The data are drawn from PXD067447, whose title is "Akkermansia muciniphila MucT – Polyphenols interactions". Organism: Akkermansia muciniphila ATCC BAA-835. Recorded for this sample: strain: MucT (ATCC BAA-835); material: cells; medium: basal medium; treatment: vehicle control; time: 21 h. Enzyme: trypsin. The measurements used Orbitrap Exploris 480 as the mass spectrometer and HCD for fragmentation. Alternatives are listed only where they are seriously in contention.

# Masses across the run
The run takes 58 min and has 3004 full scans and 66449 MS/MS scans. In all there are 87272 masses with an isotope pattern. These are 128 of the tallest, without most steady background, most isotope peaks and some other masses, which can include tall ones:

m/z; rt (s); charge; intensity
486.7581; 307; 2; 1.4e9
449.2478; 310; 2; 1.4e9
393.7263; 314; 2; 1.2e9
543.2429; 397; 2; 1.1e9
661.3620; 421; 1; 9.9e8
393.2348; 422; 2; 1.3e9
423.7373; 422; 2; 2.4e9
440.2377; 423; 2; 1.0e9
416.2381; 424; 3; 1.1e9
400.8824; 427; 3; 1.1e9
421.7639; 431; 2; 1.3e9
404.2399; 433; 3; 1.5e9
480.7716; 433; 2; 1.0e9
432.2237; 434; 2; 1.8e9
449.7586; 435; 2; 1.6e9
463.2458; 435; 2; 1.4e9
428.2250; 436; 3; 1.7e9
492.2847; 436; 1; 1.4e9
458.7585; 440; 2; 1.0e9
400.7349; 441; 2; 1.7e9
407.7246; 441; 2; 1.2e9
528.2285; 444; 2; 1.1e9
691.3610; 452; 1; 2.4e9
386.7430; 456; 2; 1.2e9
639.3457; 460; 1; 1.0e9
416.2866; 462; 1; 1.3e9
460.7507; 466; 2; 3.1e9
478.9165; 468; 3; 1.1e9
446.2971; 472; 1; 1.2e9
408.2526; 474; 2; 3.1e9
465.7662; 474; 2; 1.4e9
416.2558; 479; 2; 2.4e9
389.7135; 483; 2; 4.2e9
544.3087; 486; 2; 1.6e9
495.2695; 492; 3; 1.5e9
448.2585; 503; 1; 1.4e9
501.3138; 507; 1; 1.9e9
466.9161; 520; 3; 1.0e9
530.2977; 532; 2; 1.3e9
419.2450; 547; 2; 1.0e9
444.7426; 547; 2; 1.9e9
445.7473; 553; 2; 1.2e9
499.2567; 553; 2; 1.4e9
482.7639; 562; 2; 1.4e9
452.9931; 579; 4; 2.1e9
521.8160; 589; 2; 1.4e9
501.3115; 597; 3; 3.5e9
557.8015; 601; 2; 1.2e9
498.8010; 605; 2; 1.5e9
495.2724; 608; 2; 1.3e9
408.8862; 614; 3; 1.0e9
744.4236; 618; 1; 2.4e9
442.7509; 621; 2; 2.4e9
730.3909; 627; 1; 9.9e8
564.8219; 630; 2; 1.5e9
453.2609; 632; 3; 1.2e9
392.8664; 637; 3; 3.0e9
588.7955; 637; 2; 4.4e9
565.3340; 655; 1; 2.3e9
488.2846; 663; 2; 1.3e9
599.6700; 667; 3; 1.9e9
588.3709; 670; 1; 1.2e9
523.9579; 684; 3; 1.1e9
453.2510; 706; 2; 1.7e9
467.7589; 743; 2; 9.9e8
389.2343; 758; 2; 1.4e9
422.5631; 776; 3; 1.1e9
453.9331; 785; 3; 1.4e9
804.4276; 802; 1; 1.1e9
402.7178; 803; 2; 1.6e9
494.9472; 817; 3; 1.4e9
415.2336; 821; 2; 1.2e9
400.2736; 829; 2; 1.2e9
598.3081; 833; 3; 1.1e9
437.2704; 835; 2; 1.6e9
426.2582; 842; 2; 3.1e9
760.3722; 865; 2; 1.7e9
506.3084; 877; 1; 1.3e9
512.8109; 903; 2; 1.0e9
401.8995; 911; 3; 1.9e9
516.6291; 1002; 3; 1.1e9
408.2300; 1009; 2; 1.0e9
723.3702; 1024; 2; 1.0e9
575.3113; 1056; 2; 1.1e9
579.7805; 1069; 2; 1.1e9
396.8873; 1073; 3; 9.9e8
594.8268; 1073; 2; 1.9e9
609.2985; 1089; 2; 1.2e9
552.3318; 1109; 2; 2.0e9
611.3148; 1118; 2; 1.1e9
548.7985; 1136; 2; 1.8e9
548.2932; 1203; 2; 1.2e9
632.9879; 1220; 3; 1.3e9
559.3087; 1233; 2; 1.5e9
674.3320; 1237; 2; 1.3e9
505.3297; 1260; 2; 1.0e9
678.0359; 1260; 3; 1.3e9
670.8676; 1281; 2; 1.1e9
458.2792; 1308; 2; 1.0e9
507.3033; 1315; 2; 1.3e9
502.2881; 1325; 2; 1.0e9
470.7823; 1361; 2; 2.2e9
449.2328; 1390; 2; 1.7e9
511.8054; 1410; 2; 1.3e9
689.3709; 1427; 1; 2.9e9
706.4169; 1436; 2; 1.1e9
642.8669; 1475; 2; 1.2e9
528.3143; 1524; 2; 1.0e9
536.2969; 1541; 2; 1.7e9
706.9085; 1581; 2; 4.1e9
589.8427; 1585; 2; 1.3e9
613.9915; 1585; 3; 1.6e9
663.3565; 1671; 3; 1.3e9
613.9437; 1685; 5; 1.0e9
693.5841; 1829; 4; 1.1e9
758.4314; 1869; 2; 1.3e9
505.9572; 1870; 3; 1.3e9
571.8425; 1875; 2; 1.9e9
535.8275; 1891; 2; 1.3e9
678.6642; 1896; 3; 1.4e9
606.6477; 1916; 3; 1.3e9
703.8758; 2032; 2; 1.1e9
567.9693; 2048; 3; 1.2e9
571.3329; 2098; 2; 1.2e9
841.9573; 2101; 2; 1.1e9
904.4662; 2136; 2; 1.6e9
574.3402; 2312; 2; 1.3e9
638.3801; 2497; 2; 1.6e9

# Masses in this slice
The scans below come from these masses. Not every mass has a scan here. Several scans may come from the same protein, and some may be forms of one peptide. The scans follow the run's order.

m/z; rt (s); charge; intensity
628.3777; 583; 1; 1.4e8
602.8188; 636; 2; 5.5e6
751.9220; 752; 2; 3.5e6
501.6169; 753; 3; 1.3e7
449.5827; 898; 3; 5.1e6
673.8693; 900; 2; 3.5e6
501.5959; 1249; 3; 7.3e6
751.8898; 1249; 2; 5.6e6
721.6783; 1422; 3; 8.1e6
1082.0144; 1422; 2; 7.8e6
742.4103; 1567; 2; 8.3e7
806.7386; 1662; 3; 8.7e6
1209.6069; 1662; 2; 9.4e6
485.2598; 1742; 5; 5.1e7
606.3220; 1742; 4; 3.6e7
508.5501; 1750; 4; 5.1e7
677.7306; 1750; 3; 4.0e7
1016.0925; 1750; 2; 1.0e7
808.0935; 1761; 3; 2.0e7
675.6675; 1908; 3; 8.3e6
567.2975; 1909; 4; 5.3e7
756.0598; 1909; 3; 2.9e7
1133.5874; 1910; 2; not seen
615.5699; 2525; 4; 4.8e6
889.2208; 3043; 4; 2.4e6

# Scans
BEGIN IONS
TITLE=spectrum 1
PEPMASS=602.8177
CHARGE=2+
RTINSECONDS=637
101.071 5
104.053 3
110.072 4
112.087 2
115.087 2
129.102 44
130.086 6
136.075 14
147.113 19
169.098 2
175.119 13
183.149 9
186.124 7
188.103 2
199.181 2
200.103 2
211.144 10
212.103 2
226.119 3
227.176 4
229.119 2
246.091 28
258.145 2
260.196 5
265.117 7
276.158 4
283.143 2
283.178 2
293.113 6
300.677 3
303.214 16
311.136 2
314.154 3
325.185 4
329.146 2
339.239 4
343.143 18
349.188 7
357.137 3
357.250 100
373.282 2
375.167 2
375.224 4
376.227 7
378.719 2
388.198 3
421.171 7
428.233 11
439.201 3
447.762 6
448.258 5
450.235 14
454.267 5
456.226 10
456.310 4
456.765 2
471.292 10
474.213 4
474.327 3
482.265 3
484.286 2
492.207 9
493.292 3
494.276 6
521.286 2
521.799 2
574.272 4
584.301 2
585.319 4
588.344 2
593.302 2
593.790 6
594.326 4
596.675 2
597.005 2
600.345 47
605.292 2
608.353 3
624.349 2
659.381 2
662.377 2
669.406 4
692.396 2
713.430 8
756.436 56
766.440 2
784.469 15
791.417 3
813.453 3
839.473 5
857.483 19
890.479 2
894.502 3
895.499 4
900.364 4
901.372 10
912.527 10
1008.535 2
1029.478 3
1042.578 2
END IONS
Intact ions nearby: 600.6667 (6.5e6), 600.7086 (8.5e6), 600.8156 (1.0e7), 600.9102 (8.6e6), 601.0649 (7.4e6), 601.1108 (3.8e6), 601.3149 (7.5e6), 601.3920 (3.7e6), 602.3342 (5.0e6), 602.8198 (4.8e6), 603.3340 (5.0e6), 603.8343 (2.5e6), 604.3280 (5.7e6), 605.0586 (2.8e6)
Best match: YEQAIPAEKR (secure, 99%)
Source protein: Phosphoglucomutase/phosphomannomutase alpha/beta/alpha domain I (Amuc_0155, B2ULV5)
Annotation: 175.119 = y1+ +R | 303.214 = y2+ +K | 600.345 = y5+ +PAE | 300.677 = y5++ | 713.430 = y6+ +I | 784.469 = y7+ +A | 912.527 = y8+ +Q | 456.765 = y8++ | 521.286 = y9++ +E | 293.113 = b2+ +YE | 421.171 = b3+ +Q | 492.207 = b4+ +A | 605.292 = b5+ +I | 895.499 = y8-NH3+ | 447.762 = y8-H2O++ | 448.258 = y8-NH3++ | 265.117 = a2+ | 311.136 = internal EQA-H2O | 329.146 = internal EQA | 101.071 = Q immonium | 112.087 = R-NH3 immonium | 136.075 = Y immonium

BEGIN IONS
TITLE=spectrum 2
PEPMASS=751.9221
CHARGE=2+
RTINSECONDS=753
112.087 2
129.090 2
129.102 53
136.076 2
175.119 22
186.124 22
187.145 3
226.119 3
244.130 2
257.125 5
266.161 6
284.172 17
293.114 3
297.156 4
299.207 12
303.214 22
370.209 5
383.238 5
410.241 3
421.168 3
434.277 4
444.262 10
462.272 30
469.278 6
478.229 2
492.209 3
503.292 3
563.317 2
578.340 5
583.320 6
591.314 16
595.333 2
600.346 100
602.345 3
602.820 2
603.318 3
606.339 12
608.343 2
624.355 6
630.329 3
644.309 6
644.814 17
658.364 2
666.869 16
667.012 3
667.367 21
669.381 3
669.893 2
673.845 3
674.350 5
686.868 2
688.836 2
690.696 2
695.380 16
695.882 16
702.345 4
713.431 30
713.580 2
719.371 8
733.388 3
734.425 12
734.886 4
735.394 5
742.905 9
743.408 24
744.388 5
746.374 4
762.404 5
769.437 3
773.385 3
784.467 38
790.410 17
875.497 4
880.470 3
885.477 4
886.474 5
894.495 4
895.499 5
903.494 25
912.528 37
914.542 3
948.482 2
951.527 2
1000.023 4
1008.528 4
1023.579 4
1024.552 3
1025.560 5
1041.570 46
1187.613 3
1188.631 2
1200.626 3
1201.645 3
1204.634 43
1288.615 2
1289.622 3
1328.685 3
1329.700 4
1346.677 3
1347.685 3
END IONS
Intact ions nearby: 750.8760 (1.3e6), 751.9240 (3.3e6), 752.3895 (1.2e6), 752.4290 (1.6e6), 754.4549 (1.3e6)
Compared with scan 1, the neutral mass is about 298.21 Da heavier. The peaks in common include scan 1's y1+, y2+, y5+, y6+, y7+ and y8+. Moved by the same mass: that scan's b2+ to 591.314 (b5+ here), b3+ to 719.371 (b6+ here), b4+ to 790.410 (b7+ here), b5+ to 903.494 (b8+ here).
Best match: LGKYEQAIPAEKR (secure, 99%)
Source protein: Phosphoglucomutase/phosphomannomutase alpha/beta/alpha domain I (Amuc_0155, B2ULV5)
Annotation: 175.119 = y1+ +R | 303.214 = y2+ +K | 503.292 = y4+ +AE | 600.346 = y5+ +P | 713.431 = y6+ +I | 784.467 = y7+ +A | 912.528 = y8+ +Q | 1041.570 = y9+ +E | 1204.634 = y10+ +Y | 602.820 = y10++ | 666.869 = y11++ +K | 695.380 = y12++ +G | 299.207 = b3+ +LGK | 462.272 = b4+ +Y | 591.314 = b5+ +E | 719.371 = b6+ +Q | 790.410 = b7+ +A | 903.494 = b8+ +I | 1200.626 = b11+ +PAE | 583.320 = y5-NH3+ | 895.499 = y8-NH3+ | 1187.613 = y10-NH3+ | 686.868 = y12-NH3++ | 444.262 = b4-H2O+ | 702.345 = b6-NH3+ | 773.385 = b7-NH3+ | 885.477 = b8-H2O+ | 886.474 = b8-NH3+ | 434.277 = a4+ | 563.317 = a5+ | 875.497 = a8+ | 743.408 = prec-NH3++ | 186.124 = internal GK | 293.114 = internal YE | 410.241 = internal QAIP | 478.229 = internal GKYE | 492.209 = internal YEQA | 112.087 = R-NH3 immonium | 136.076 = Y immonium | 603.318 = y10++ iso1 | 667.367 = y11++ iso1 | 695.882 = y12++ iso1

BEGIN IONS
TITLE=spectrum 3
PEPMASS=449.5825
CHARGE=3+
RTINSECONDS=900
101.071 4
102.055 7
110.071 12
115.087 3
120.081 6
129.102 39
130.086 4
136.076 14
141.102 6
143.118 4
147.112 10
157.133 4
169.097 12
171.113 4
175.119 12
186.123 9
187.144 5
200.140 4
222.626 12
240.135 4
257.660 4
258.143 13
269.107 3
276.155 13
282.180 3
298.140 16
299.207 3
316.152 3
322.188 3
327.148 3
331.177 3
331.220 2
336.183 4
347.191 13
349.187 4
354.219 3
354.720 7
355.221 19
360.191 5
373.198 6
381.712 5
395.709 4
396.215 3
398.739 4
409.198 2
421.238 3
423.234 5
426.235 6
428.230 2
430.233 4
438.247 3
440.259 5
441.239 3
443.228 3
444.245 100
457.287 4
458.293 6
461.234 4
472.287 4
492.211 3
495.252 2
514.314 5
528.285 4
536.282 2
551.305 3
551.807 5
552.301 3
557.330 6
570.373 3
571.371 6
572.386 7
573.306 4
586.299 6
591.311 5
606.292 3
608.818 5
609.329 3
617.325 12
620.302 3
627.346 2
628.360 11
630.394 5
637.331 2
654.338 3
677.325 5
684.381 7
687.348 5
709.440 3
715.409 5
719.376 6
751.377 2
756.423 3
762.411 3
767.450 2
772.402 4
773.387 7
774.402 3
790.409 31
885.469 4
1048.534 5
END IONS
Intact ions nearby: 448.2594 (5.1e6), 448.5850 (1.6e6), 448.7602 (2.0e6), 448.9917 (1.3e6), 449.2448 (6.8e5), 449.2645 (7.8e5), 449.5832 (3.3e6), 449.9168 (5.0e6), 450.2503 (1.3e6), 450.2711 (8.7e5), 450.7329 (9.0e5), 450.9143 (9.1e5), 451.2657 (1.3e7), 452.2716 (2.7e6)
Relative to scan 2, the neutral mass is about 156.10 Da lighter. Shared peaks include that scan's b3+, b5+, b6+ and b7+. Moved by the same mass: that scan's y2+ to 147.112 (y1+ here), y4+ to 347.191 (y3+ here), y5+ to 444.245 (y4+ here), y6+ to 557.330 (y5+ here), y7+ to 628.360 (y6+ here).
Best match: LGKYEQAIPAEK (secure, 99%)
Source protein: Phosphoglucomutase/phosphomannomutase alpha/beta/alpha domain I (Amuc_0155, B2ULV5)
Annotation: 147.112 = y1+ +K | 276.155 = y2+ +E | 347.191 = y3+ +A | 444.245 = y4+ +P | 222.626 = y4++ | 557.330 = y5+ +I | 628.360 = y6+ +A | 756.423 = y7+ +Q | 885.469 = y8+ +E | 1048.534 = y9+ +Y | 617.325 = y11++ +GK | 171.113 = b2+ +LG | 299.207 = b3+ +K | 591.311 = b5+ +YE | 719.376 = b6+ +Q | 360.191 = b6++ | 790.409 = b7+ +A | 395.709 = b7++ | 129.102 = y1-H2O+ | 130.086 = y1-NH3+ | 258.143 = y2-H2O+ | 426.235 = y4-H2O+ | 608.818 = y11-NH3++ | 282.180 = b3-NH3+ | 141.102 = b3-H2O++ | 573.306 = b5-H2O+ | 772.402 = b7-H2O+ | 773.387 = b7-NH3+ | 143.118 = a2+ | 762.411 = a7+ | 169.097 = internal PA | 186.123 = internal GK | 298.140 = internal PAE | 349.187 = internal GKY | 492.211 = internal YEQA | 101.071 = Q immonium | 102.055 = E immonium | 136.076 = Y immonium

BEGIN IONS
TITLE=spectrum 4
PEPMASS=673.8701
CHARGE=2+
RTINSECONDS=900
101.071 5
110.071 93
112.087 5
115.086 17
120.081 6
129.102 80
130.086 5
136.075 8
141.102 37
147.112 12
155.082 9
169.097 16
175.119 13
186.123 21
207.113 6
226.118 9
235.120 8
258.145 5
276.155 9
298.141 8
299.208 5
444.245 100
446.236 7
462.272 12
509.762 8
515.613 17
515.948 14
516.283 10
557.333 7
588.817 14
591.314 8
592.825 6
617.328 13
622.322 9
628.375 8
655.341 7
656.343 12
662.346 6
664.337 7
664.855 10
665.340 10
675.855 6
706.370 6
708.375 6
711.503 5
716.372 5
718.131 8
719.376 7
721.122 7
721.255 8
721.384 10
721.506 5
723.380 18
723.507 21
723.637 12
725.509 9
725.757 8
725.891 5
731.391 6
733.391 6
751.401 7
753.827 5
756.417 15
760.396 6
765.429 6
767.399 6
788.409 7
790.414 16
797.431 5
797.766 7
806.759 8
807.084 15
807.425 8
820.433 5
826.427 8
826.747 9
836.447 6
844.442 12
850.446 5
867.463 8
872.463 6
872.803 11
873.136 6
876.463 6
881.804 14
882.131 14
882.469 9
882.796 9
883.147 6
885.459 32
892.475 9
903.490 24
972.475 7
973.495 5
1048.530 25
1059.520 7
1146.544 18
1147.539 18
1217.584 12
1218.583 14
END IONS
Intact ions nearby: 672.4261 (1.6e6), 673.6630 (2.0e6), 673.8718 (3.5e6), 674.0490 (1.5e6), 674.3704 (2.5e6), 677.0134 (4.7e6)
Same neutral mass as scan 3, in a different charge state and at about the same time. Recurring here: scan 3's y2+, y4+, y5+, y6+, y7+, y8+, y9+ and y11++.
Best match: LGKYEQAIPAEK (secure, 99%)
Source protein: Phosphoglucomutase/phosphomannomutase alpha/beta/alpha domain I (Amuc_0155, B2ULV5)
Annotation: 147.112 = y1+ +K | 276.155 = y2+ +E | 444.245 = y4+ +PA | 557.333 = y5+ +I | 628.375 = y6+ +A | 756.417 = y7+ +Q | 885.459 = y8+ +E | 1048.530 = y9+ +Y | 588.817 = y10++ +K | 617.328 = y11++ +G | 299.208 = b3+ +LGK | 462.272 = b4+ +Y | 591.314 = b5+ +E | 719.376 = b6+ +Q | 790.414 = b7+ +A | 903.490 = b8+ +I | 129.102 = y1-H2O+ | 130.086 = y1-NH3+ | 258.145 = y2-H2O+ | 867.463 = y8-H2O+ | 664.855 = prec-H2O++ | 298.141 = internal PAE | 101.071 = Q immonium | 136.075 = Y immonium

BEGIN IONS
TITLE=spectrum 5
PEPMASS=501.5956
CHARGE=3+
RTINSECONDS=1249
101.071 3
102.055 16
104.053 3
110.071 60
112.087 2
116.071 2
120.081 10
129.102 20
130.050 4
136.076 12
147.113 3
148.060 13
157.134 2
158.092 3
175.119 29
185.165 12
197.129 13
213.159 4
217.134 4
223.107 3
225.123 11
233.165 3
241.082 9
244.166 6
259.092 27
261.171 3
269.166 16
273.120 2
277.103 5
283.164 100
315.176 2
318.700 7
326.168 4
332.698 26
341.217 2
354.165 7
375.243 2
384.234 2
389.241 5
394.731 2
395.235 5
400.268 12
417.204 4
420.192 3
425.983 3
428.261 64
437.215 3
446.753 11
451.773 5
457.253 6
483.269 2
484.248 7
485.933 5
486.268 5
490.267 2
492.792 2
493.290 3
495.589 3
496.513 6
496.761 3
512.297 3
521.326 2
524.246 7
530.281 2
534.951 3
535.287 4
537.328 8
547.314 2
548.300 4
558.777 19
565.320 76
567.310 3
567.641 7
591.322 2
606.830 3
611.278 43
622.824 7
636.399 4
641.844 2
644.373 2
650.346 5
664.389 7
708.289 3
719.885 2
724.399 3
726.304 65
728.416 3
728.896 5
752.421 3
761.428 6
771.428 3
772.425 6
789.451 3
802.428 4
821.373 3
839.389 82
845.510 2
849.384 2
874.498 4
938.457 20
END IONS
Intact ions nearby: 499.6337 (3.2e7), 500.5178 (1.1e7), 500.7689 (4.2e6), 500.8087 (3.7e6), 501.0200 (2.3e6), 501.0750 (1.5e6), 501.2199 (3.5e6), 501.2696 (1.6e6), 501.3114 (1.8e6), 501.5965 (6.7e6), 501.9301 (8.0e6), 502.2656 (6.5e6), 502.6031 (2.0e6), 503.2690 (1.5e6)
Best match: RGTLHVLDSSFDR (secure, 99%)
Source protein: Phosphoglucomutase/phosphomannomutase alpha/beta/alpha domain I (Amuc_0155, B2ULV5)
Annotation: 175.119 = y1+ +R | 437.215 = y3+ +FD | 524.246 = y4+ +S | 611.278 = y5+ +S | 726.304 = y6+ +D | 839.389 = y7+ +L | 938.457 = y8+ +V | 315.176 = b3+ +RGT | 158.092 = b3++ | 428.261 = b4+ +L | 565.320 = b5+ +H | 283.164 = b5++ | 664.389 = b6+ +V | 332.698 = b6++ | 389.241 = b7++ +L | 446.753 = b8++ +D | 490.267 = b9++ +S | 273.120 = y2-NH3+ | 708.289 = y6-H2O+ | 821.373 = y7-H2O+ | 547.314 = b5-H2O+ | 400.268 = a4+ | 537.328 = a5+ | 495.589 = prec-H2O+++ | 185.165 = internal VL-CO | 213.159 = internal VL | 110.071 = H immonium | 112.087 = R-NH3 immonium | 120.081 = F immonium

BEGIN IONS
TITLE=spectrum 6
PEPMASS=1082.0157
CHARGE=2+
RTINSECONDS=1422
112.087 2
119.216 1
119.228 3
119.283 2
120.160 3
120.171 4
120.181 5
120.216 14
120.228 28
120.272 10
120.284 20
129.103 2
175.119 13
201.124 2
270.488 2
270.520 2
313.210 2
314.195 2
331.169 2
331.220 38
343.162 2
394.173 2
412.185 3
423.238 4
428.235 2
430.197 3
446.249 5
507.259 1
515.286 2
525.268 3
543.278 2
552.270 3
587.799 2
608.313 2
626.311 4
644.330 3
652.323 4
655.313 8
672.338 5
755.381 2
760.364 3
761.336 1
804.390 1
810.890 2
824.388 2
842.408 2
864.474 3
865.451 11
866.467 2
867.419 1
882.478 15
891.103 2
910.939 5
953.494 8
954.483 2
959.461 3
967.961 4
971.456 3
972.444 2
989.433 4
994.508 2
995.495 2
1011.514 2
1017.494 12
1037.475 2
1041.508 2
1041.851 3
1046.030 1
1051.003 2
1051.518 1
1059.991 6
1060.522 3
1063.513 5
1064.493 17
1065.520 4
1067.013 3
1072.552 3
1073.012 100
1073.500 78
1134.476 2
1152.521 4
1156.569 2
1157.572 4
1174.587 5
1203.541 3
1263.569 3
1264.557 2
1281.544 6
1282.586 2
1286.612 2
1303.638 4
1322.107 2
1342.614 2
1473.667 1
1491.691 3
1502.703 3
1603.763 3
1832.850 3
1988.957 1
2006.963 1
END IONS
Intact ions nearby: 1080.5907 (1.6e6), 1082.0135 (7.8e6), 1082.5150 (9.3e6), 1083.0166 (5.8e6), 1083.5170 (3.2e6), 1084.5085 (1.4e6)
Best match: EVNSLTSEEYEPLPEDRR (secure, 99%)
Source protein: Phosphoglucomutase/phosphomannomutase alpha/beta/alpha domain I (Amuc_0155, B2ULV5)
Annotation: 175.119 = y1+ +R | 331.220 = y2+ +R | 446.249 = y3+ +D | 672.338 = y5+ +PE | 882.478 = y7+ +PL | 1011.514 = y8+ +E | 1174.587 = y9+ +Y | 587.799 = y9++ | 1303.638 = y10+ +E | 652.323 = y10++ | 760.364 = y12++ +SE | 810.890 = y13++ +T | 867.419 = y14++ +L | 910.939 = y15++ +S | 967.961 = y16++ +N | 1017.494 = y17++ +V | 343.162 = b3+ +EVN | 430.197 = b4+ +S | 543.278 = b5+ +L | 644.330 = b6+ +T | 989.433 = b9+ +SEE | 1152.521 = b10+ +Y | 1281.544 = b11+ +E | 1491.691 = b13+ +PL | 313.210 = y2-H2O+ | 314.195 = y2-NH3+ | 428.235 = y3-H2O+ | 655.313 = y5-NH3+ | 864.474 = y7-H2O+ | 865.451 = y7-NH3+ | 994.508 = y8-NH3+ | 1156.569 = y9-H2O+ | 1157.572 = y9-NH3+ | 1286.612 = y10-NH3+ | 1502.703 = y12-NH3+ | 959.461 = y16-NH3++ | 412.185 = b4-H2O+ | 525.268 = b5-H2O+ | 626.311 = b6-H2O+ | 1134.476 = b10-H2O+ | 1473.667 = b13-H2O+ | 201.124 = a2+ | 515.286 = a5+ | 1073.012 = prec-H2O++ | 1073.500 = prec-NH3++ | 552.270 = internal PLPED | 112.087 = R-NH3 immonium

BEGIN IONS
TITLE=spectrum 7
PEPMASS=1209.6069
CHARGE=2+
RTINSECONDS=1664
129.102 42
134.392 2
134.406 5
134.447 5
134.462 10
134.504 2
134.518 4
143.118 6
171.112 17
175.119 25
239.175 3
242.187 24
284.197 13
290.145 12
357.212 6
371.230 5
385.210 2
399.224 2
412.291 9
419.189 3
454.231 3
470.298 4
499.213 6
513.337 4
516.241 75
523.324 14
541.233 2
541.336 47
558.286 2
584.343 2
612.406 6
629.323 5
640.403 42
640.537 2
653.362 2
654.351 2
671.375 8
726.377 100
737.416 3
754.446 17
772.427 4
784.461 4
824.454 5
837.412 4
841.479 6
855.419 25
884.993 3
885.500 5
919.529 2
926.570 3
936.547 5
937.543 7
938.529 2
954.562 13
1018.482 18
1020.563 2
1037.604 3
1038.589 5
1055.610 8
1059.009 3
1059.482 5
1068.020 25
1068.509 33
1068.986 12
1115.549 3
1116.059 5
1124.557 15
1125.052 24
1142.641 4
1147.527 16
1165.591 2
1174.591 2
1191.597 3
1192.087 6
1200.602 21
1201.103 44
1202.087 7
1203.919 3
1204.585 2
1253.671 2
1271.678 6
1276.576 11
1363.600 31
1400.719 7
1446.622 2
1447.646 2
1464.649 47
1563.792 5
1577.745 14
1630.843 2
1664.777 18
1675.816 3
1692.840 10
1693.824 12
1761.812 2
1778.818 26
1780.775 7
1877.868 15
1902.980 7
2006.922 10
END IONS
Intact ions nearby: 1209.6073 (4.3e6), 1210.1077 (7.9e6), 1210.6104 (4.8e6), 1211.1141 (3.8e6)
Best match: AVIKEVNSLTSEEYEPLPEDR (secure, 99%)
Source protein: Phosphoglucomutase/phosphomannomutase alpha/beta/alpha domain I (Amuc_0155, B2ULV5)
Annotation: 175.119 = y1+ +R | 290.145 = y2+ +D | 419.189 = y3+ +E | 516.241 = y4+ +P | 629.323 = y5+ +L | 726.377 = y6+ +P | 855.419 = y7+ +E | 1018.482 = y8+ +Y | 1147.527 = y9+ +E | 1276.576 = y10+ +E | 1363.600 = y11+ +S | 1464.649 = y12+ +T | 1577.745 = y13+ +L | 1664.777 = y14+ +S | 1778.818 = y15+ +N | 1877.868 = y16+ +V | 2006.922 = y17+ +E | 1068.020 = y18++ +K | 1124.557 = y19++ +I | 171.112 = b2+ +AV | 284.197 = b3+ +I | 412.291 = b4+ +K | 541.336 = b5+ +E | 640.403 = b6+ +V | 754.446 = b7+ +N | 841.479 = b8+ +S | 954.562 = b9+ +L | 1055.610 = b10+ +T | 1142.641 = b11+ +S | 1271.678 = b12+ +E | 1400.719 = b13+ +E | 1563.792 = b14+ +Y | 1692.840 = b15+ +E | 1902.980 = b17+ +PL | 499.213 = y4-NH3+ | 837.412 = y7-H2O+ | 1446.622 = y12-H2O+ | 1059.009 = y18-H2O++ | 1115.549 = y19-H2O++ | 523.324 = b5-H2O+ | 737.416 = b7-NH3+ | 824.454 = b8-NH3+ | 936.547 = b9-H2O+ | 937.543 = b9-NH3+ | 1037.604 = b10-H2O+ | 1038.589 = b10-NH3+ | 1253.671 = b12-H2O+ | 1675.816 = b15-NH3+ | 143.118 = a2+ | 513.337 = a5+ | 612.406 = a6+ | 926.570 = a9+ | 1200.602 = prec-H2O++ | 1201.103 = prec-NH3++ | 242.187 = internal IK | 357.212 = internal KEV | 371.230 = internal IKE | 470.298 = internal VIKE | 1116.059 = y19-H2O++ iso1 | 1125.052 = y19++ iso1

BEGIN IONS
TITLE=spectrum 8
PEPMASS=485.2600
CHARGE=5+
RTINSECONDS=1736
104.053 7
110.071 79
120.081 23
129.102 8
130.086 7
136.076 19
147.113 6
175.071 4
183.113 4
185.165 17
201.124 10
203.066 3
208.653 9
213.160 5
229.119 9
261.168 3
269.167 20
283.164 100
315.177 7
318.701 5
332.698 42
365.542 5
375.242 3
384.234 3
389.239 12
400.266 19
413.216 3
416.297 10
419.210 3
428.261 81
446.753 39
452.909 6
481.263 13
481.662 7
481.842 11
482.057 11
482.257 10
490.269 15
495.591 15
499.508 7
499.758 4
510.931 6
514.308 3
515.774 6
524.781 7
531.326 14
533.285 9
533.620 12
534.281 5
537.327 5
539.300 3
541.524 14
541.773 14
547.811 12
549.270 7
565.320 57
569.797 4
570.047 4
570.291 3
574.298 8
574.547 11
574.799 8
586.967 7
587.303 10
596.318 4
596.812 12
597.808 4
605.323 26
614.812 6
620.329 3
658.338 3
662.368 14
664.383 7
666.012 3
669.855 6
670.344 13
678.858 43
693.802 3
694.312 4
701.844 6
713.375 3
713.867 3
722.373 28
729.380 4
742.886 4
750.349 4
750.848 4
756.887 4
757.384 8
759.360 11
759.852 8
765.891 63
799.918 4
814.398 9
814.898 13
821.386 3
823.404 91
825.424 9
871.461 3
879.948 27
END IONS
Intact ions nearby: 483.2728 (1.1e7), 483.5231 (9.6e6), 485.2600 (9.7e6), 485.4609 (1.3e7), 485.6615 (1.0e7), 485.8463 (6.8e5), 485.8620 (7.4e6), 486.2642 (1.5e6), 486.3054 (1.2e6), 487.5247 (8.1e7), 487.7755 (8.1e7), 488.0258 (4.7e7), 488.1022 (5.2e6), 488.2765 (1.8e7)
Compared with scan 5, this peptide measures about 919.50 Da heavier. The peaks in common include scan 5's b4+, b5+, b5++, b6+, b6++, b7++, b8++ and b9++.
Best match: RGTLHVLDSSFDRIYMDRLK (secure, 99%)
Source protein: Phosphoglucomutase/phosphomannomutase alpha/beta/alpha domain I (Amuc_0155, B2ULV5)
Annotation: 147.113 = y1+ +K | 416.297 = y3+ +RL | 208.653 = y3++ | 531.326 = y4+ +D | 662.368 = y5+ +M | 825.424 = y6+ +Y | 413.216 = y6++ | 547.811 = y8++ +RI | 365.542 = y8+++ | 605.323 = y9++ +D | 678.858 = y10++ +F | 452.909 = y10+++ | 722.373 = y11++ +S | 765.891 = y12++ +S | 510.931 = y12+++ | 823.404 = y13++ +D | 549.270 = y13+++ | 879.948 = y14++ +L | 586.967 = y14+++ | 315.177 = b3+ +RGT | 428.261 = b4+ +L | 565.320 = b5+ +H | 283.164 = b5++ | 664.383 = b6+ +V | 332.698 = b6++ | 389.239 = b7++ +L | 446.753 = b8++ +D | 490.269 = b9++ +S | 742.886 = b13++ | 495.591 = b13+++ | 533.285 = b14+++ +I | 129.102 = y1-H2O+ | 130.086 = y1-NH3+ | 539.300 = y8-NH3++ | 596.318 = y9-H2O++ | 596.812 = y9-NH3++ | 669.855 = y10-H2O++ | 670.344 = y10-NH3++ | 713.375 = y11-H2O++ | 713.867 = y11-NH3++ | 756.887 = y12-H2O++ | 814.398 = y13-H2O++ | 814.898 = y13-NH3++ | 481.263 = b9-H2O++ | 524.781 = b10-H2O++ | 400.266 = a4+ | 537.327 = a5+ | 481.662 = prec-H2O^5 | 175.071 = internal SS | 185.165 = internal VL-CO | 201.124 = internal LD-CO | 203.066 = internal DS | 213.160 = internal VL | 229.119 = internal LD | 104.053 = M immonium | 110.071 = H immonium | 120.081 = F immonium | 136.076 = Y immonium | 533.620 = b14+++ iso1 | 587.303 = y14+++ iso1

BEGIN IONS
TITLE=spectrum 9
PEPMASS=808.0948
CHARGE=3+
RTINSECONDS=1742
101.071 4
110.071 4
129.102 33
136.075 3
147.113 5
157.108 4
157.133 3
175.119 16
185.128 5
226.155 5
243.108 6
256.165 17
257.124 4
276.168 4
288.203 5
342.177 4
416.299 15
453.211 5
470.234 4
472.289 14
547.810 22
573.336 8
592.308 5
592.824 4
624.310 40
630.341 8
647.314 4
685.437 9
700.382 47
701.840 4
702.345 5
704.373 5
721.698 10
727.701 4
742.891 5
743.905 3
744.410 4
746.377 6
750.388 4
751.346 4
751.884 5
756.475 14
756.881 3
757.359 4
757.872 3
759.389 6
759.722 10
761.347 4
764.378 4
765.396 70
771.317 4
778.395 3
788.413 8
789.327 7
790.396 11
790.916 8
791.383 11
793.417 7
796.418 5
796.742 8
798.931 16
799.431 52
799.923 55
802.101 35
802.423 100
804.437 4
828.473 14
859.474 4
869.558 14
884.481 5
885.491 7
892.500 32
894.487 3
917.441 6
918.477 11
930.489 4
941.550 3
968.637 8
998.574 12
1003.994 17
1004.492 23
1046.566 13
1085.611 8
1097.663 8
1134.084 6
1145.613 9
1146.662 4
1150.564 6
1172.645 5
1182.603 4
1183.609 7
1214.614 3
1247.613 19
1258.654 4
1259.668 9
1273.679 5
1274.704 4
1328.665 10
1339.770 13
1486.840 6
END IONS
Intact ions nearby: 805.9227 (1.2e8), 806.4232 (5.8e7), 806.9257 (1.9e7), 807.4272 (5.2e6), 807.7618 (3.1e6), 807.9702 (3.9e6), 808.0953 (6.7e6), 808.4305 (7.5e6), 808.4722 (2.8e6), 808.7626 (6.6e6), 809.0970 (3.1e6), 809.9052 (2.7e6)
The same neutral mass as scan 8, in a different charge state and at about the same time. The peaks in common include scan 8's b13++, y1+, y3+ and y8++.
Best match: RGTLHVLDSSFDRIYMDRLK (probable, 90%)
Source protein: Phosphoglucomutase/phosphomannomutase alpha/beta/alpha domain I (Amuc_0155, B2ULV5)
Annotation: 147.113 = y1+ +K | 416.299 = y3+ +RL | 547.810 = y8++ | 892.500 = b8+ | 1328.665 = b12+ | 742.891 = b13++ +R | 799.431 = b14++ +I | 1003.994 = b17++ +YMD | 129.102 = y1-H2O+ | 756.881 = y12-H2O++ | 790.916 = b14-NH3++ | 802.101 = prec-H2O+++ | 802.423 = prec-NH3+++ | 110.071 = H immonium | 136.075 = Y immonium | 1004.492 = b17++ iso1
Looks chimeric with: KFGGQEVIAGNIIIR [z=2] - 175.119 = y1+ | 288.203 = y2+ | 647.314 = b6+ | 685.437 = y6+ | 756.475 = y7+ | 859.474 = b8+ | 869.558 = y8+ | 1097.663 = y10+ | 1339.770 = y13+ | 1486.840 = y14+

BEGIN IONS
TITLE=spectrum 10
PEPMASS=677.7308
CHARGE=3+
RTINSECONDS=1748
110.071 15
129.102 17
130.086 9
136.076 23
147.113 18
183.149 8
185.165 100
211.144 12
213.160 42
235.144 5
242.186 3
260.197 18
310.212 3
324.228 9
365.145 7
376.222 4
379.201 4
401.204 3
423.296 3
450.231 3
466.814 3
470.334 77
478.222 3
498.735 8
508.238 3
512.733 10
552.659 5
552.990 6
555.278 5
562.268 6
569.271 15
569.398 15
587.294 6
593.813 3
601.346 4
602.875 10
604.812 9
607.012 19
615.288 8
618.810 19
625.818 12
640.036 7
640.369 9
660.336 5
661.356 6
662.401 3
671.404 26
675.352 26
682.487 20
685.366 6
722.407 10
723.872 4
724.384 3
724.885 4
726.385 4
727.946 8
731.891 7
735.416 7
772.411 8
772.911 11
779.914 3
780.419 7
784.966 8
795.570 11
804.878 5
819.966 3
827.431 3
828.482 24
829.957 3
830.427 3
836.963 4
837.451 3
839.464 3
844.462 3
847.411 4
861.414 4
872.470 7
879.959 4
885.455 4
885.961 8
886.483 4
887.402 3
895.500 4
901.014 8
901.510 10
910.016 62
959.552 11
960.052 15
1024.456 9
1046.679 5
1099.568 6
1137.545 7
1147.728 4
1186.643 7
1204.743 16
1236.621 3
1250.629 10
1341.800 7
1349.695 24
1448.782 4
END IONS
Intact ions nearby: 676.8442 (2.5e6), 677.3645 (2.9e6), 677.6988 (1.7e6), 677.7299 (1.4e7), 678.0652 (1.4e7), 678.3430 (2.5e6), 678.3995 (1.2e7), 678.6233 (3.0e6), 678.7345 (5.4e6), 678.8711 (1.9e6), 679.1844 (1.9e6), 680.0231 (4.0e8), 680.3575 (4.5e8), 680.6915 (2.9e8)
Best match: IVYSNLHGTGGHIIVPLLK (secure, 99%)
Source protein: Phosphoglucomutase/phosphomannomutase alpha/beta/alpha domain I (Amuc_0155, B2ULV5)
Annotation: 147.113 = y1+ +K | 260.197 = y2+ +L | 470.334 = y4+ +PL | 569.398 = y5+ +V | 682.487 = y6+ +I | 795.570 = y7+ +I | 466.814 = y8++ +H | 1046.679 = y10+ +GG | 1147.728 = y11+ +T | 1204.743 = y12+ +G | 602.875 = y12++ | 1341.800 = y13+ +H | 671.404 = y13++ | 727.946 = y14++ +L | 784.966 = y15++ +N | 828.482 = y16++ +S | 552.659 = y16+++ | 910.016 = y17++ +Y | 607.012 = y17+++ | 959.552 = y18++ +V | 640.036 = y18+++ | 213.160 = b2+ +IV | 376.222 = b3+ +Y | 1236.621 = b12+ | 618.810 = b12++ | 1349.695 = b13+ +I | 675.352 = b13++ | 731.891 = b14++ +I | 829.957 = b16++ +VP | 129.102 = y1-H2O+ | 130.086 = y1-NH3+ | 242.186 = y2-H2O+ | 662.401 = y13-H2O++ | 819.966 = y16-NH3++ | 901.014 = y17-H2O++ | 901.510 = y17-NH3++ | 772.911 = b15-NH3++ | 185.165 = a2+ | 183.149 = internal PL-CO | 211.144 = internal PL | 310.212 = internal IVP | 324.228 = internal PLL | 365.145 = internal YSN | 423.296 = internal IIVP | 110.071 = H immonium | 136.076 = Y immonium | 552.990 = y16+++ iso1 | 640.369 = y18+++ iso1 | 960.052 = y18++ iso1

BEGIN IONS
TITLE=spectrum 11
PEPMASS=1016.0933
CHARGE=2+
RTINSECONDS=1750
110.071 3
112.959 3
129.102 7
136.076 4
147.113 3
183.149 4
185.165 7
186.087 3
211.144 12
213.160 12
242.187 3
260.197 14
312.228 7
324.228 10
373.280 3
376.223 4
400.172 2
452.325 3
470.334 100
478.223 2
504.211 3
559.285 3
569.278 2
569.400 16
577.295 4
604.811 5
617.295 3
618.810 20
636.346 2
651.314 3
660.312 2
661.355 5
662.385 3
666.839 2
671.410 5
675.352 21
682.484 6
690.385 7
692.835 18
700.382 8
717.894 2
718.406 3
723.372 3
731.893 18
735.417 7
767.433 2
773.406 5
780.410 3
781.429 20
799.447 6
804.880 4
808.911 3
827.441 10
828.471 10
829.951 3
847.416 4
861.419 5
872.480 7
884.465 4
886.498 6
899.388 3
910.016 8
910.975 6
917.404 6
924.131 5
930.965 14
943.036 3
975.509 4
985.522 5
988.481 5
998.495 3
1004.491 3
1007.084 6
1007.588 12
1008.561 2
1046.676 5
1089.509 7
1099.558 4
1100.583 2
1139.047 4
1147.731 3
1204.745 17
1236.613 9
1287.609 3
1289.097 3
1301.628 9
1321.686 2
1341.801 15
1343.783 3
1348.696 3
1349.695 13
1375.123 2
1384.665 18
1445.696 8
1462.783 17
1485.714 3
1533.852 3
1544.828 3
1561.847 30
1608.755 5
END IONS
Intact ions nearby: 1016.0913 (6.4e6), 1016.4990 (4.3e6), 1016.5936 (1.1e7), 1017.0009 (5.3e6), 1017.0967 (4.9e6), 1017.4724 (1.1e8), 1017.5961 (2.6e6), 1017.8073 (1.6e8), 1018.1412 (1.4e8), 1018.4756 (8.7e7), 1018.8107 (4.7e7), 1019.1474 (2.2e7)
Same neutral mass as scan 10, in a different charge state and at about the same time. The peaks in common include scan 10's y5+, y6+, y10+, y11+, y12+, y13+, y13++ and y17++.
Best match: IVYSNLHGTGGHIIVPLLK (secure, 99%)
Source protein: Phosphoglucomutase/phosphomannomutase alpha/beta/alpha domain I (Amuc_0155, B2ULV5)
Annotation: 147.113 = y1+ +K | 260.197 = y2+ +L | 373.280 = y3+ +L | 470.334 = y4+ +P | 569.400 = y5+ +V | 682.484 = y6+ +I | 1046.676 = y10+ | 1147.731 = y11+ +T | 1204.745 = y12+ +G | 1341.801 = y13+ +H | 671.410 = y13++ | 910.016 = y17++ | 213.160 = b2+ +IV | 376.223 = b3+ +Y | 577.295 = b5+ +SN | 690.385 = b6+ +L | 827.441 = b7+ +H | 884.465 = b8+ +G | 1099.558 = b11+ +TGG | 1236.613 = b12+ +H | 618.810 = b12++ | 1349.695 = b13+ +I | 675.352 = b13++ | 1462.783 = b14+ +I | 731.893 = b14++ | 1561.847 = b15+ +V | 781.429 = b15++ | 829.951 = b16++ +P | 886.498 = b17++ +L | 943.036 = b18++ +L | 129.102 = y1-H2O+ | 242.187 = y2-H2O+ | 452.325 = y4-H2O+ | 559.285 = b5-H2O+ | 666.839 = b13-NH3++ | 1544.828 = b15-NH3+ | 185.165 = a2+ | 662.385 = a6+ | 799.447 = a7+ | 1533.852 = a15+ | 1007.084 = prec-H2O++ | 1007.588 = prec-NH3++ | 183.149 = internal PL-CO | 211.144 = internal PL | 324.228 = internal PLL | 110.071 = H immonium | 136.076 = Y immonium
Looks chimeric with: VIVIYGSPNDKPFMEPAR [z=2] - 312.228 = b3+ | 847.416 = y7+ | 975.509 = y8+ | 1301.628 = y11+ | 1608.755 = y14+

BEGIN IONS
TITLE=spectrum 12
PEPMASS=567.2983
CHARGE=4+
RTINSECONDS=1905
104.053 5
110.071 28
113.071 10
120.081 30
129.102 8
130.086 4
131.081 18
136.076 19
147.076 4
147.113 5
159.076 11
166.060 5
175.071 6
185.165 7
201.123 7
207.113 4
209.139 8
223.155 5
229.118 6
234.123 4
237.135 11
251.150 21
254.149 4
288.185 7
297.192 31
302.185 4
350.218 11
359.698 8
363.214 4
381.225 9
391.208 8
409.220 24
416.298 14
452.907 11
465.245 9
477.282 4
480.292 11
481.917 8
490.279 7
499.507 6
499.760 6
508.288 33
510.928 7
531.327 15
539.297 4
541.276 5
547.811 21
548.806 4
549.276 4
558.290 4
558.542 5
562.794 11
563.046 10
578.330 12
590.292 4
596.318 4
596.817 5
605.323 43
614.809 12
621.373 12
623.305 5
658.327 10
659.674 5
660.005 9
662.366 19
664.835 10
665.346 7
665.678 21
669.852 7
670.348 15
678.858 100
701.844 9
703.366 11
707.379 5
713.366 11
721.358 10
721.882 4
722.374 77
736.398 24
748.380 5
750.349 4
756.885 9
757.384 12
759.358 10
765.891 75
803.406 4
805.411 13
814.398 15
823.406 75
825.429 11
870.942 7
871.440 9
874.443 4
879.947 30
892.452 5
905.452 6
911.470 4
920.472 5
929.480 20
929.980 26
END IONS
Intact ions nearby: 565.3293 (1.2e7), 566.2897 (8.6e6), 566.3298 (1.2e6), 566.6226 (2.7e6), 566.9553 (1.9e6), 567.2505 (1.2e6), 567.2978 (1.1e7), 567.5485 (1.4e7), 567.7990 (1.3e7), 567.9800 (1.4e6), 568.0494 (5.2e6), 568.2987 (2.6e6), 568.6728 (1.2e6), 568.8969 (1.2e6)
Relative to scan 9, the neutral mass is about 156.10 Da lighter. The peaks in common include scan 9's y1+, y3+ and y8++. Shifted by that mass, divided by the ion's charge: that scan's b8+ to 736.398 (b7+ here), b13++ to 664.835 (b12++ here).
Best match: GTLHVLDSSFDRIYMDRLK (secure, 99%)
Source protein: Phosphoglucomutase/phosphomannomutase alpha/beta/alpha domain I (Amuc_0155, B2ULV5)
Annotation: 147.113 = y1+ +K | 416.298 = y3+ +RL | 531.327 = y4+ +D | 662.366 = y5+ +M | 825.429 = y6+ +Y | 547.811 = y8++ +RI | 605.323 = y9++ +D | 678.858 = y10++ +F | 452.907 = y10+++ | 722.374 = y11++ +S | 481.917 = y11+++ | 765.891 = y12++ +S | 510.928 = y12+++ | 823.406 = y13++ +D | 549.276 = y13+++ | 879.947 = y14++ +L | 929.480 = y15++ +V | 665.678 = y16+++ +H | 499.507 = y16++++ | 703.366 = y17+++ +L | 159.076 = b2+ +GT | 409.220 = b4+ +LH | 508.288 = b5+ +V | 621.373 = b6+ +L | 736.398 = b7+ +D | 664.835 = b12++ | 129.102 = y1-H2O+ | 130.086 = y1-NH3+ | 539.297 = y8-NH3++ | 596.318 = y9-H2O++ | 596.817 = y9-NH3++ | 669.852 = y10-H2O++ | 670.348 = y10-NH3++ | 713.366 = y11-H2O++ | 756.885 = y12-H2O++ | 757.384 = y12-NH3++ | 814.398 = y13-H2O++ | 870.942 = y14-H2O++ | 871.440 = y14-NH3++ | 920.472 = y15-H2O++ | 254.149 = b3-H2O+ | 391.208 = b4-H2O+ | 490.279 = b5-H2O+ | 302.185 = b6-H2O++ | 359.698 = b7-H2O++ | 892.452 = b9-H2O+ | 131.081 = a2+ | 381.225 = a4+ | 480.292 = a5+ | 562.794 = prec-H2O++++ | 563.046 = prec-NH3++++ | 147.076 = internal SS-CO | 175.071 = internal SS | 201.123 = internal LD-CO | 209.139 = internal HV-CO | 223.155 = internal LH-CO | 229.118 = internal LD | 237.135 = internal HV | 251.150 = internal LH | 350.218 = internal LHV | 465.245 = internal HVLD | 104.053 = M immonium | 110.071 = H immonium | 120.081 = F immonium | 136.076 = Y immonium | 499.760 = y16++++ iso1 | 929.980 = y15++ iso1

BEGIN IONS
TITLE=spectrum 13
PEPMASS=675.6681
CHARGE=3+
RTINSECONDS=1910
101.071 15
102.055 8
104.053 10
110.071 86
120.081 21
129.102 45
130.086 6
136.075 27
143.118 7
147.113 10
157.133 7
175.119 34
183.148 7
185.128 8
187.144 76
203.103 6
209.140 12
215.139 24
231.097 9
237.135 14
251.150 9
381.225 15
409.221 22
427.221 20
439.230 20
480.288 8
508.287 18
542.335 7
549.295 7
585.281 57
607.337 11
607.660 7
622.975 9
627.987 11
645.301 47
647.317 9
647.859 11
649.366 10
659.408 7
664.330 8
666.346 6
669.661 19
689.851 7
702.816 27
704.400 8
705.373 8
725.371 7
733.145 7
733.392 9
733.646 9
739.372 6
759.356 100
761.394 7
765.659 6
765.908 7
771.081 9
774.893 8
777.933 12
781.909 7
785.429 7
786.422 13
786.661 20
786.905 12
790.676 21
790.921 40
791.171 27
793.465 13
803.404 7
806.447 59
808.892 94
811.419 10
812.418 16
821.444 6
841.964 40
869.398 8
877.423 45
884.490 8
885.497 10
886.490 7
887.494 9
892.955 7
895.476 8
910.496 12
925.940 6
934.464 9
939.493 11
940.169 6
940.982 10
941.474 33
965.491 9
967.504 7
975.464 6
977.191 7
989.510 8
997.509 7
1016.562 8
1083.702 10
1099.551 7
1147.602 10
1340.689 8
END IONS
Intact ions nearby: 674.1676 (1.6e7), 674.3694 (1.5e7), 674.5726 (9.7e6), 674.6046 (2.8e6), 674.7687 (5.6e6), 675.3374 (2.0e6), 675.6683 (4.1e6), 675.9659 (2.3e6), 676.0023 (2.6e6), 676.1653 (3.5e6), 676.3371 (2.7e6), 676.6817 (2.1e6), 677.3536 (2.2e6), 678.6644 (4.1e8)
Against scan 12, the neutral mass is about 241.18 Da lighter. Shared peaks include scan 12's b4+ and b5+. Moved by the same mass, divided by the ion's charge: scan 12's y3+ to 175.119 (y1+ here), y8++ to 427.221 (y6++ here), y12++ to 645.301 (y10++ here), y13++ to 702.816 (y11++ here), y14++ to 759.356 (y12++ here).
Best match: GTLHVLDSSFDRIYMDR (probable, 90%)
Source protein: Phosphoglucomutase/phosphomannomutase alpha/beta/alpha domain I (Amuc_0155, B2ULV5)
Annotation: 175.119 = y1+ +R | 427.221 = y6++ | 645.301 = y10++ | 702.816 = y11++ +D | 759.356 = y12++ +L | 808.892 = y13++ +V | 877.423 = y14++ +H | 585.281 = y14+++ | 622.975 = y15+++ +L | 409.221 = b4+ | 508.287 = b5+ +V | 925.940 = b16++ | 381.225 = a4+ | 669.661 = prec-H2O+++ | 104.053 = M immonium | 110.071 = H immonium | 120.081 = F immonium | 136.075 = Y immonium

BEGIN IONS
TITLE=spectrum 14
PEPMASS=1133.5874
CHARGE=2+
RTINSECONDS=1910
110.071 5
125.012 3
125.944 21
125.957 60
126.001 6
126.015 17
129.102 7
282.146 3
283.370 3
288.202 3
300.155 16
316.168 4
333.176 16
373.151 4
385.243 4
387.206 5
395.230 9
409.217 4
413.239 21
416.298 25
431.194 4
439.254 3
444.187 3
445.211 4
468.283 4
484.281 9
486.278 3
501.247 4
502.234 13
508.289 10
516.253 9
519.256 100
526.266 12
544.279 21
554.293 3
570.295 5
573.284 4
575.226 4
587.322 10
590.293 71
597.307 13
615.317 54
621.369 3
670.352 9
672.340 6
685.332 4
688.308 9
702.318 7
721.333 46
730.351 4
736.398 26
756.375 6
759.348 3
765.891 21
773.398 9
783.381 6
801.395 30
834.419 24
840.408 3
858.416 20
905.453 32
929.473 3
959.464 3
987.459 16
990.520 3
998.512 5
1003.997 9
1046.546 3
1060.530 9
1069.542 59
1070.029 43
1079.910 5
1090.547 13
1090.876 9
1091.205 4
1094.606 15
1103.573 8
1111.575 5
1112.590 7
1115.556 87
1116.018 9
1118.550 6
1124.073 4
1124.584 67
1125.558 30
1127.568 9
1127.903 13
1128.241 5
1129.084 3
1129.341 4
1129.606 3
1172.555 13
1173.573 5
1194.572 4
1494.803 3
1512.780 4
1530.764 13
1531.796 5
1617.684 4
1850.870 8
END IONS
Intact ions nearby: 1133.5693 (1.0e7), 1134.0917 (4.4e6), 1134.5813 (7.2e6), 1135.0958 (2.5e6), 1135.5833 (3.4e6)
The same neutral mass as scan 12, in a different charge state and at about the same time. The peaks in common include that scan's b4+, b5+, b6+, b7+, y3+, y12++ and y15++.
Best match: GTLHVLDSSFDRIYMDRLK (probable, 90%)
Source protein: Phosphoglucomutase/phosphomannomutase alpha/beta/alpha domain I (Amuc_0155, B2ULV5)
Annotation: 416.298 = y3+ +RLK | 1094.606 = y8+ | 1530.764 = y12+ | 765.891 = y12++ | 929.473 = y15++ +VLD | 409.217 = b4+ | 508.289 = b5+ +V | 621.369 = b6+ +L | 736.398 = b7+ +D | 1172.555 = b11+ | 1850.870 = b16+ | 1003.997 = b17++ +R | 1060.530 = b18++ +L | 129.102 = y1-H2O+ | 670.352 = y10-NH3++ | 1512.780 = y12-H2O+ | 1124.584 = prec-H2O++ | 110.071 = H immonium

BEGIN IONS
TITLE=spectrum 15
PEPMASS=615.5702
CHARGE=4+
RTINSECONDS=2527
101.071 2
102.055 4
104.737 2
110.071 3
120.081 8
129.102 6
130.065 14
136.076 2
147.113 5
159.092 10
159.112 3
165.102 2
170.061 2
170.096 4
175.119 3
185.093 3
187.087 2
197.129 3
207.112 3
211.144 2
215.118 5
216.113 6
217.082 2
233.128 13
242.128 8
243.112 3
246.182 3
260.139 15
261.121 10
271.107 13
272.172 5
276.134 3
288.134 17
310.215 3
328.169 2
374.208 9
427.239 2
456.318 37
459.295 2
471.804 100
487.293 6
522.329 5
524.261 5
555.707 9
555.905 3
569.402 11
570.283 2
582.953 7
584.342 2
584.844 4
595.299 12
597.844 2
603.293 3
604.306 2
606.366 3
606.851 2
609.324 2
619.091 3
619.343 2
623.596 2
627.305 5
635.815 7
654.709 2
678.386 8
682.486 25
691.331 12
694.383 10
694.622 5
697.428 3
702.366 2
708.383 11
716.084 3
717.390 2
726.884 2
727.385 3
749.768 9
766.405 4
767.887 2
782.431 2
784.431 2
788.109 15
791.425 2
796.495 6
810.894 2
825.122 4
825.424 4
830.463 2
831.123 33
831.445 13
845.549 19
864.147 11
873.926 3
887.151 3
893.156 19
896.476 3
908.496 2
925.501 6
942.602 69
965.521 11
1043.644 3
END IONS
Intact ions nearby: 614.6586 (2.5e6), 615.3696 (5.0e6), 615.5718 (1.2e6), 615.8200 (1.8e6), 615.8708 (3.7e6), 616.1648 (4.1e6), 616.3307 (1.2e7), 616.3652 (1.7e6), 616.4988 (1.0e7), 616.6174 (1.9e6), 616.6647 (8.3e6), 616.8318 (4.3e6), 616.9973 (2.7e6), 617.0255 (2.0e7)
Best match: GEDGKMHLLTGNQIGSLLAWYR (probable, 90%)
Source protein: Phosphoglucomutase/phosphomannomutase alpha/beta/alpha domain I (Amuc_0155, B2ULV5)
Annotation: 175.119 = y1+ +R | 524.261 = y3+ +WY | 595.299 = y4+ +A | 708.383 = y5+ +L | 908.496 = y7+ +SL | 965.521 = y8+ +G | 570.283 = b11++ | 627.305 = b12++ +N | 691.331 = b13++ +Q | 810.894 = b16-H2O++ | 101.071 = Q immonium | 102.055 = E immonium | 110.071 = H immonium | 136.076 = Y immonium | 159.092 = W immonium
Looks chimeric with: WTPYLIPLVK [z=2] - 147.113 = y1+ | 246.182 = y2+ | 288.134 = b2+ | 456.318 = y4+ | 569.402 = y5+ | 682.486 = y6+ | 845.549 = y7+ | 942.602 = y8+ | 1043.644 = y9+

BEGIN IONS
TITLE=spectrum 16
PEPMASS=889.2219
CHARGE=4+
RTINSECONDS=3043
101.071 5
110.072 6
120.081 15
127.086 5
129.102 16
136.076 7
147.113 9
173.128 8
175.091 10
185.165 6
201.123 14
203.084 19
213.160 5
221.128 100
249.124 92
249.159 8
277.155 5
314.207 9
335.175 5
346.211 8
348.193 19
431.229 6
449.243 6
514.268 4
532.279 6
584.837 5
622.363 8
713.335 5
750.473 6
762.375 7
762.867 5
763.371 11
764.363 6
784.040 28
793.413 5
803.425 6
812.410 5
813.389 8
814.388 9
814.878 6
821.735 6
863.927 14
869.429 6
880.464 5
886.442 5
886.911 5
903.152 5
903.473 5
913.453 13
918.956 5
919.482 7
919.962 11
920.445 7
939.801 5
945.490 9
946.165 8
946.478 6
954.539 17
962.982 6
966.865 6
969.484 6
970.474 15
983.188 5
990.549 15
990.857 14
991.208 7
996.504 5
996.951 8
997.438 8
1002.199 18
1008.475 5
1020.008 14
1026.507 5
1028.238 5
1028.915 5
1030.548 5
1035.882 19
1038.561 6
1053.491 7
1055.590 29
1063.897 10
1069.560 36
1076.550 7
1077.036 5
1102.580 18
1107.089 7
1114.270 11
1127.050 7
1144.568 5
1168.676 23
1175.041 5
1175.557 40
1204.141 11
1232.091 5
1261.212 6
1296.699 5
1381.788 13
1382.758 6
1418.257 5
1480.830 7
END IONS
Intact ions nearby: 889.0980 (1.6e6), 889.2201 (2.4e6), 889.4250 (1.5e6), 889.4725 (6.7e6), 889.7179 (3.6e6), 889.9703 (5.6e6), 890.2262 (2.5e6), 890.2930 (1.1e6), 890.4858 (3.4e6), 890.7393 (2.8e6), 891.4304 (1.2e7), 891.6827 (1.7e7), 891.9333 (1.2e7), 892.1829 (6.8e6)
Best match: TFVTTGLQDAIGHHFGYEVVNVLTGFKYIAQK (secure, 99%)
Source protein: Phosphoglucomutase/phosphomannomutase alpha/beta/alpha domain I (Amuc_0155, B2ULV5)
Annotation: 147.113 = y1+ +K | 346.211 = y3+ +AQ | 622.363 = y5+ +YI | 954.539 = y8+ +GFK | 1055.590 = y9+ +T | 1168.676 = y10+ +L | 584.837 = y10++ | 1381.788 = y12+ +NV | 1480.830 = y13+ +V | 1038.561 = y18++ | 1107.089 = y19++ +H | 1204.141 = y21++ +GH | 945.490 = y25+++ | 983.188 = y26+++ +L | 1002.199 = y27+++ +G | 1035.882 = y28+++ +T | 1069.560 = y29+++ +T | 1102.580 = y30+++ +V | 249.124 = b2+ +TF | 348.193 = b3+ +V | 449.243 = b4+ +T | 886.442 = b25+++ | 129.102 = y1-H2O+ | 431.229 = b4-H2O+ | 532.279 = b5-H2O+ | 221.128 = a2+ | 173.128 = internal VT-CO | 185.165 = internal VL-CO | 201.123 = internal VT | 213.160 = internal VL | 249.159 = internal YI-CO | 277.155 = internal YI | 314.207 = internal VLT | 101.071 = Q immonium | 110.072 = H immonium | 120.081 = F immonium | 136.076 = Y immonium

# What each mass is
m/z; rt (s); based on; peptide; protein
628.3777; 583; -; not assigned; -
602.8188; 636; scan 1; YEQAIPAEKR; Phosphoglucomutase/phosphomannomutase alpha/beta/alpha domain I (B2ULV5)
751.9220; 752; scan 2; LGKYEQAIPAEKR; Phosphoglucomutase/phosphomannomutase alpha/beta/alpha domain I (B2ULV5)
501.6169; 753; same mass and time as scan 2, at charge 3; LGKYEQAIPAEKR; Phosphoglucomutase/phosphomannomutase alpha/beta/alpha domain I (B2ULV5)
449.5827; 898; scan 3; LGKYEQAIPAEK; Phosphoglucomutase/phosphomannomutase alpha/beta/alpha domain I (B2ULV5)
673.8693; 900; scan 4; LGKYEQAIPAEK; Phosphoglucomutase/phosphomannomutase alpha/beta/alpha domain I (B2ULV5)
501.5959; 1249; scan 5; RGTLHVLDSSFDR; Phosphoglucomutase/phosphomannomutase alpha/beta/alpha domain I (B2ULV5)
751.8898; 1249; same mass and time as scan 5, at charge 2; RGTLHVLDSSFDR; Phosphoglucomutase/phosphomannomutase alpha/beta/alpha domain I (B2ULV5)
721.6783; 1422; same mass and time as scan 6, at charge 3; EVNSLTSEEYEPLPEDRR; Phosphoglucomutase/phosphomannomutase alpha/beta/alpha domain I (B2ULV5)
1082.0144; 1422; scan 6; EVNSLTSEEYEPLPEDRR; Phosphoglucomutase/phosphomannomutase alpha/beta/alpha domain I (B2ULV5)
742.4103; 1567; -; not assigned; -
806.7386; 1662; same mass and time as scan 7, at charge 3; AVIKEVNSLTSEEYEPLPEDR; Phosphoglucomutase/phosphomannomutase alpha/beta/alpha domain I (B2ULV5)
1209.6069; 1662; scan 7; AVIKEVNSLTSEEYEPLPEDR; Phosphoglucomutase/phosphomannomutase alpha/beta/alpha domain I (B2ULV5)
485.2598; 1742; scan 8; RGTLHVLDSSFDRIYMDRLK; Phosphoglucomutase/phosphomannomutase alpha/beta/alpha domain I (B2ULV5)
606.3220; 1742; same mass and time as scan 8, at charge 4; RGTLHVLDSSFDRIYMDRLK; Phosphoglucomutase/phosphomannomutase alpha/beta/alpha domain I (B2ULV5)
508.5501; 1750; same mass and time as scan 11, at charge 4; IVYSNLHGTGGHIIVPLLK; Phosphoglucomutase/phosphomannomutase alpha/beta/alpha domain I (B2ULV5)
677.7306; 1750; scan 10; IVYSNLHGTGGHIIVPLLK; Phosphoglucomutase/phosphomannomutase alpha/beta/alpha domain I (B2ULV5)
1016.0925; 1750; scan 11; IVYSNLHGTGGHIIVPLLK; Phosphoglucomutase/phosphomannomutase alpha/beta/alpha domain I (B2ULV5)
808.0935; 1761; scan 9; RGTLHVLDSSFDRIYMDRLK; Phosphoglucomutase/phosphomannomutase alpha/beta/alpha domain I (B2ULV5)
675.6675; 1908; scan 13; GTLHVLDSSFDRIYMDR; Phosphoglucomutase/phosphomannomutase alpha/beta/alpha domain I (B2ULV5)
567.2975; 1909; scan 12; GTLHVLDSSFDRIYMDRLK; Phosphoglucomutase/phosphomannomutase alpha/beta/alpha domain I (B2ULV5)
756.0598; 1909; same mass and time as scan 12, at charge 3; GTLHVLDSSFDRIYMDRLK; Phosphoglucomutase/phosphomannomutase alpha/beta/alpha domain I (B2ULV5)
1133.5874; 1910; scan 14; GTLHVLDSSFDRIYMDRLK; Phosphoglucomutase/phosphomannomutase alpha/beta/alpha domain I (B2ULV5)
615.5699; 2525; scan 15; GEDGKMHLLTGNQIGSLLAWYR; Phosphoglucomutase/phosphomannomutase alpha/beta/alpha domain I (B2ULV5)
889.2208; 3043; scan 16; TFVTTGLQDAIGHHFGYEVVNVLTGFKYIAQK; Phosphoglucomutase/phosphomannomutase alpha/beta/alpha domain I (B2ULV5)

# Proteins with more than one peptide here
- Scans 1, 2, 3, 4, 5, 6, 7, 8, 9, 10, 11, 12, 13, 14, 15 and 16: 12 peptides of Phosphoglucomutase/phosphomannomutase alpha/beta/alpha domain I (Amuc_0155, B2ULV5). These scans cover residues 223-263, 279-297, 361-382 and 405-449 of its 651 residues.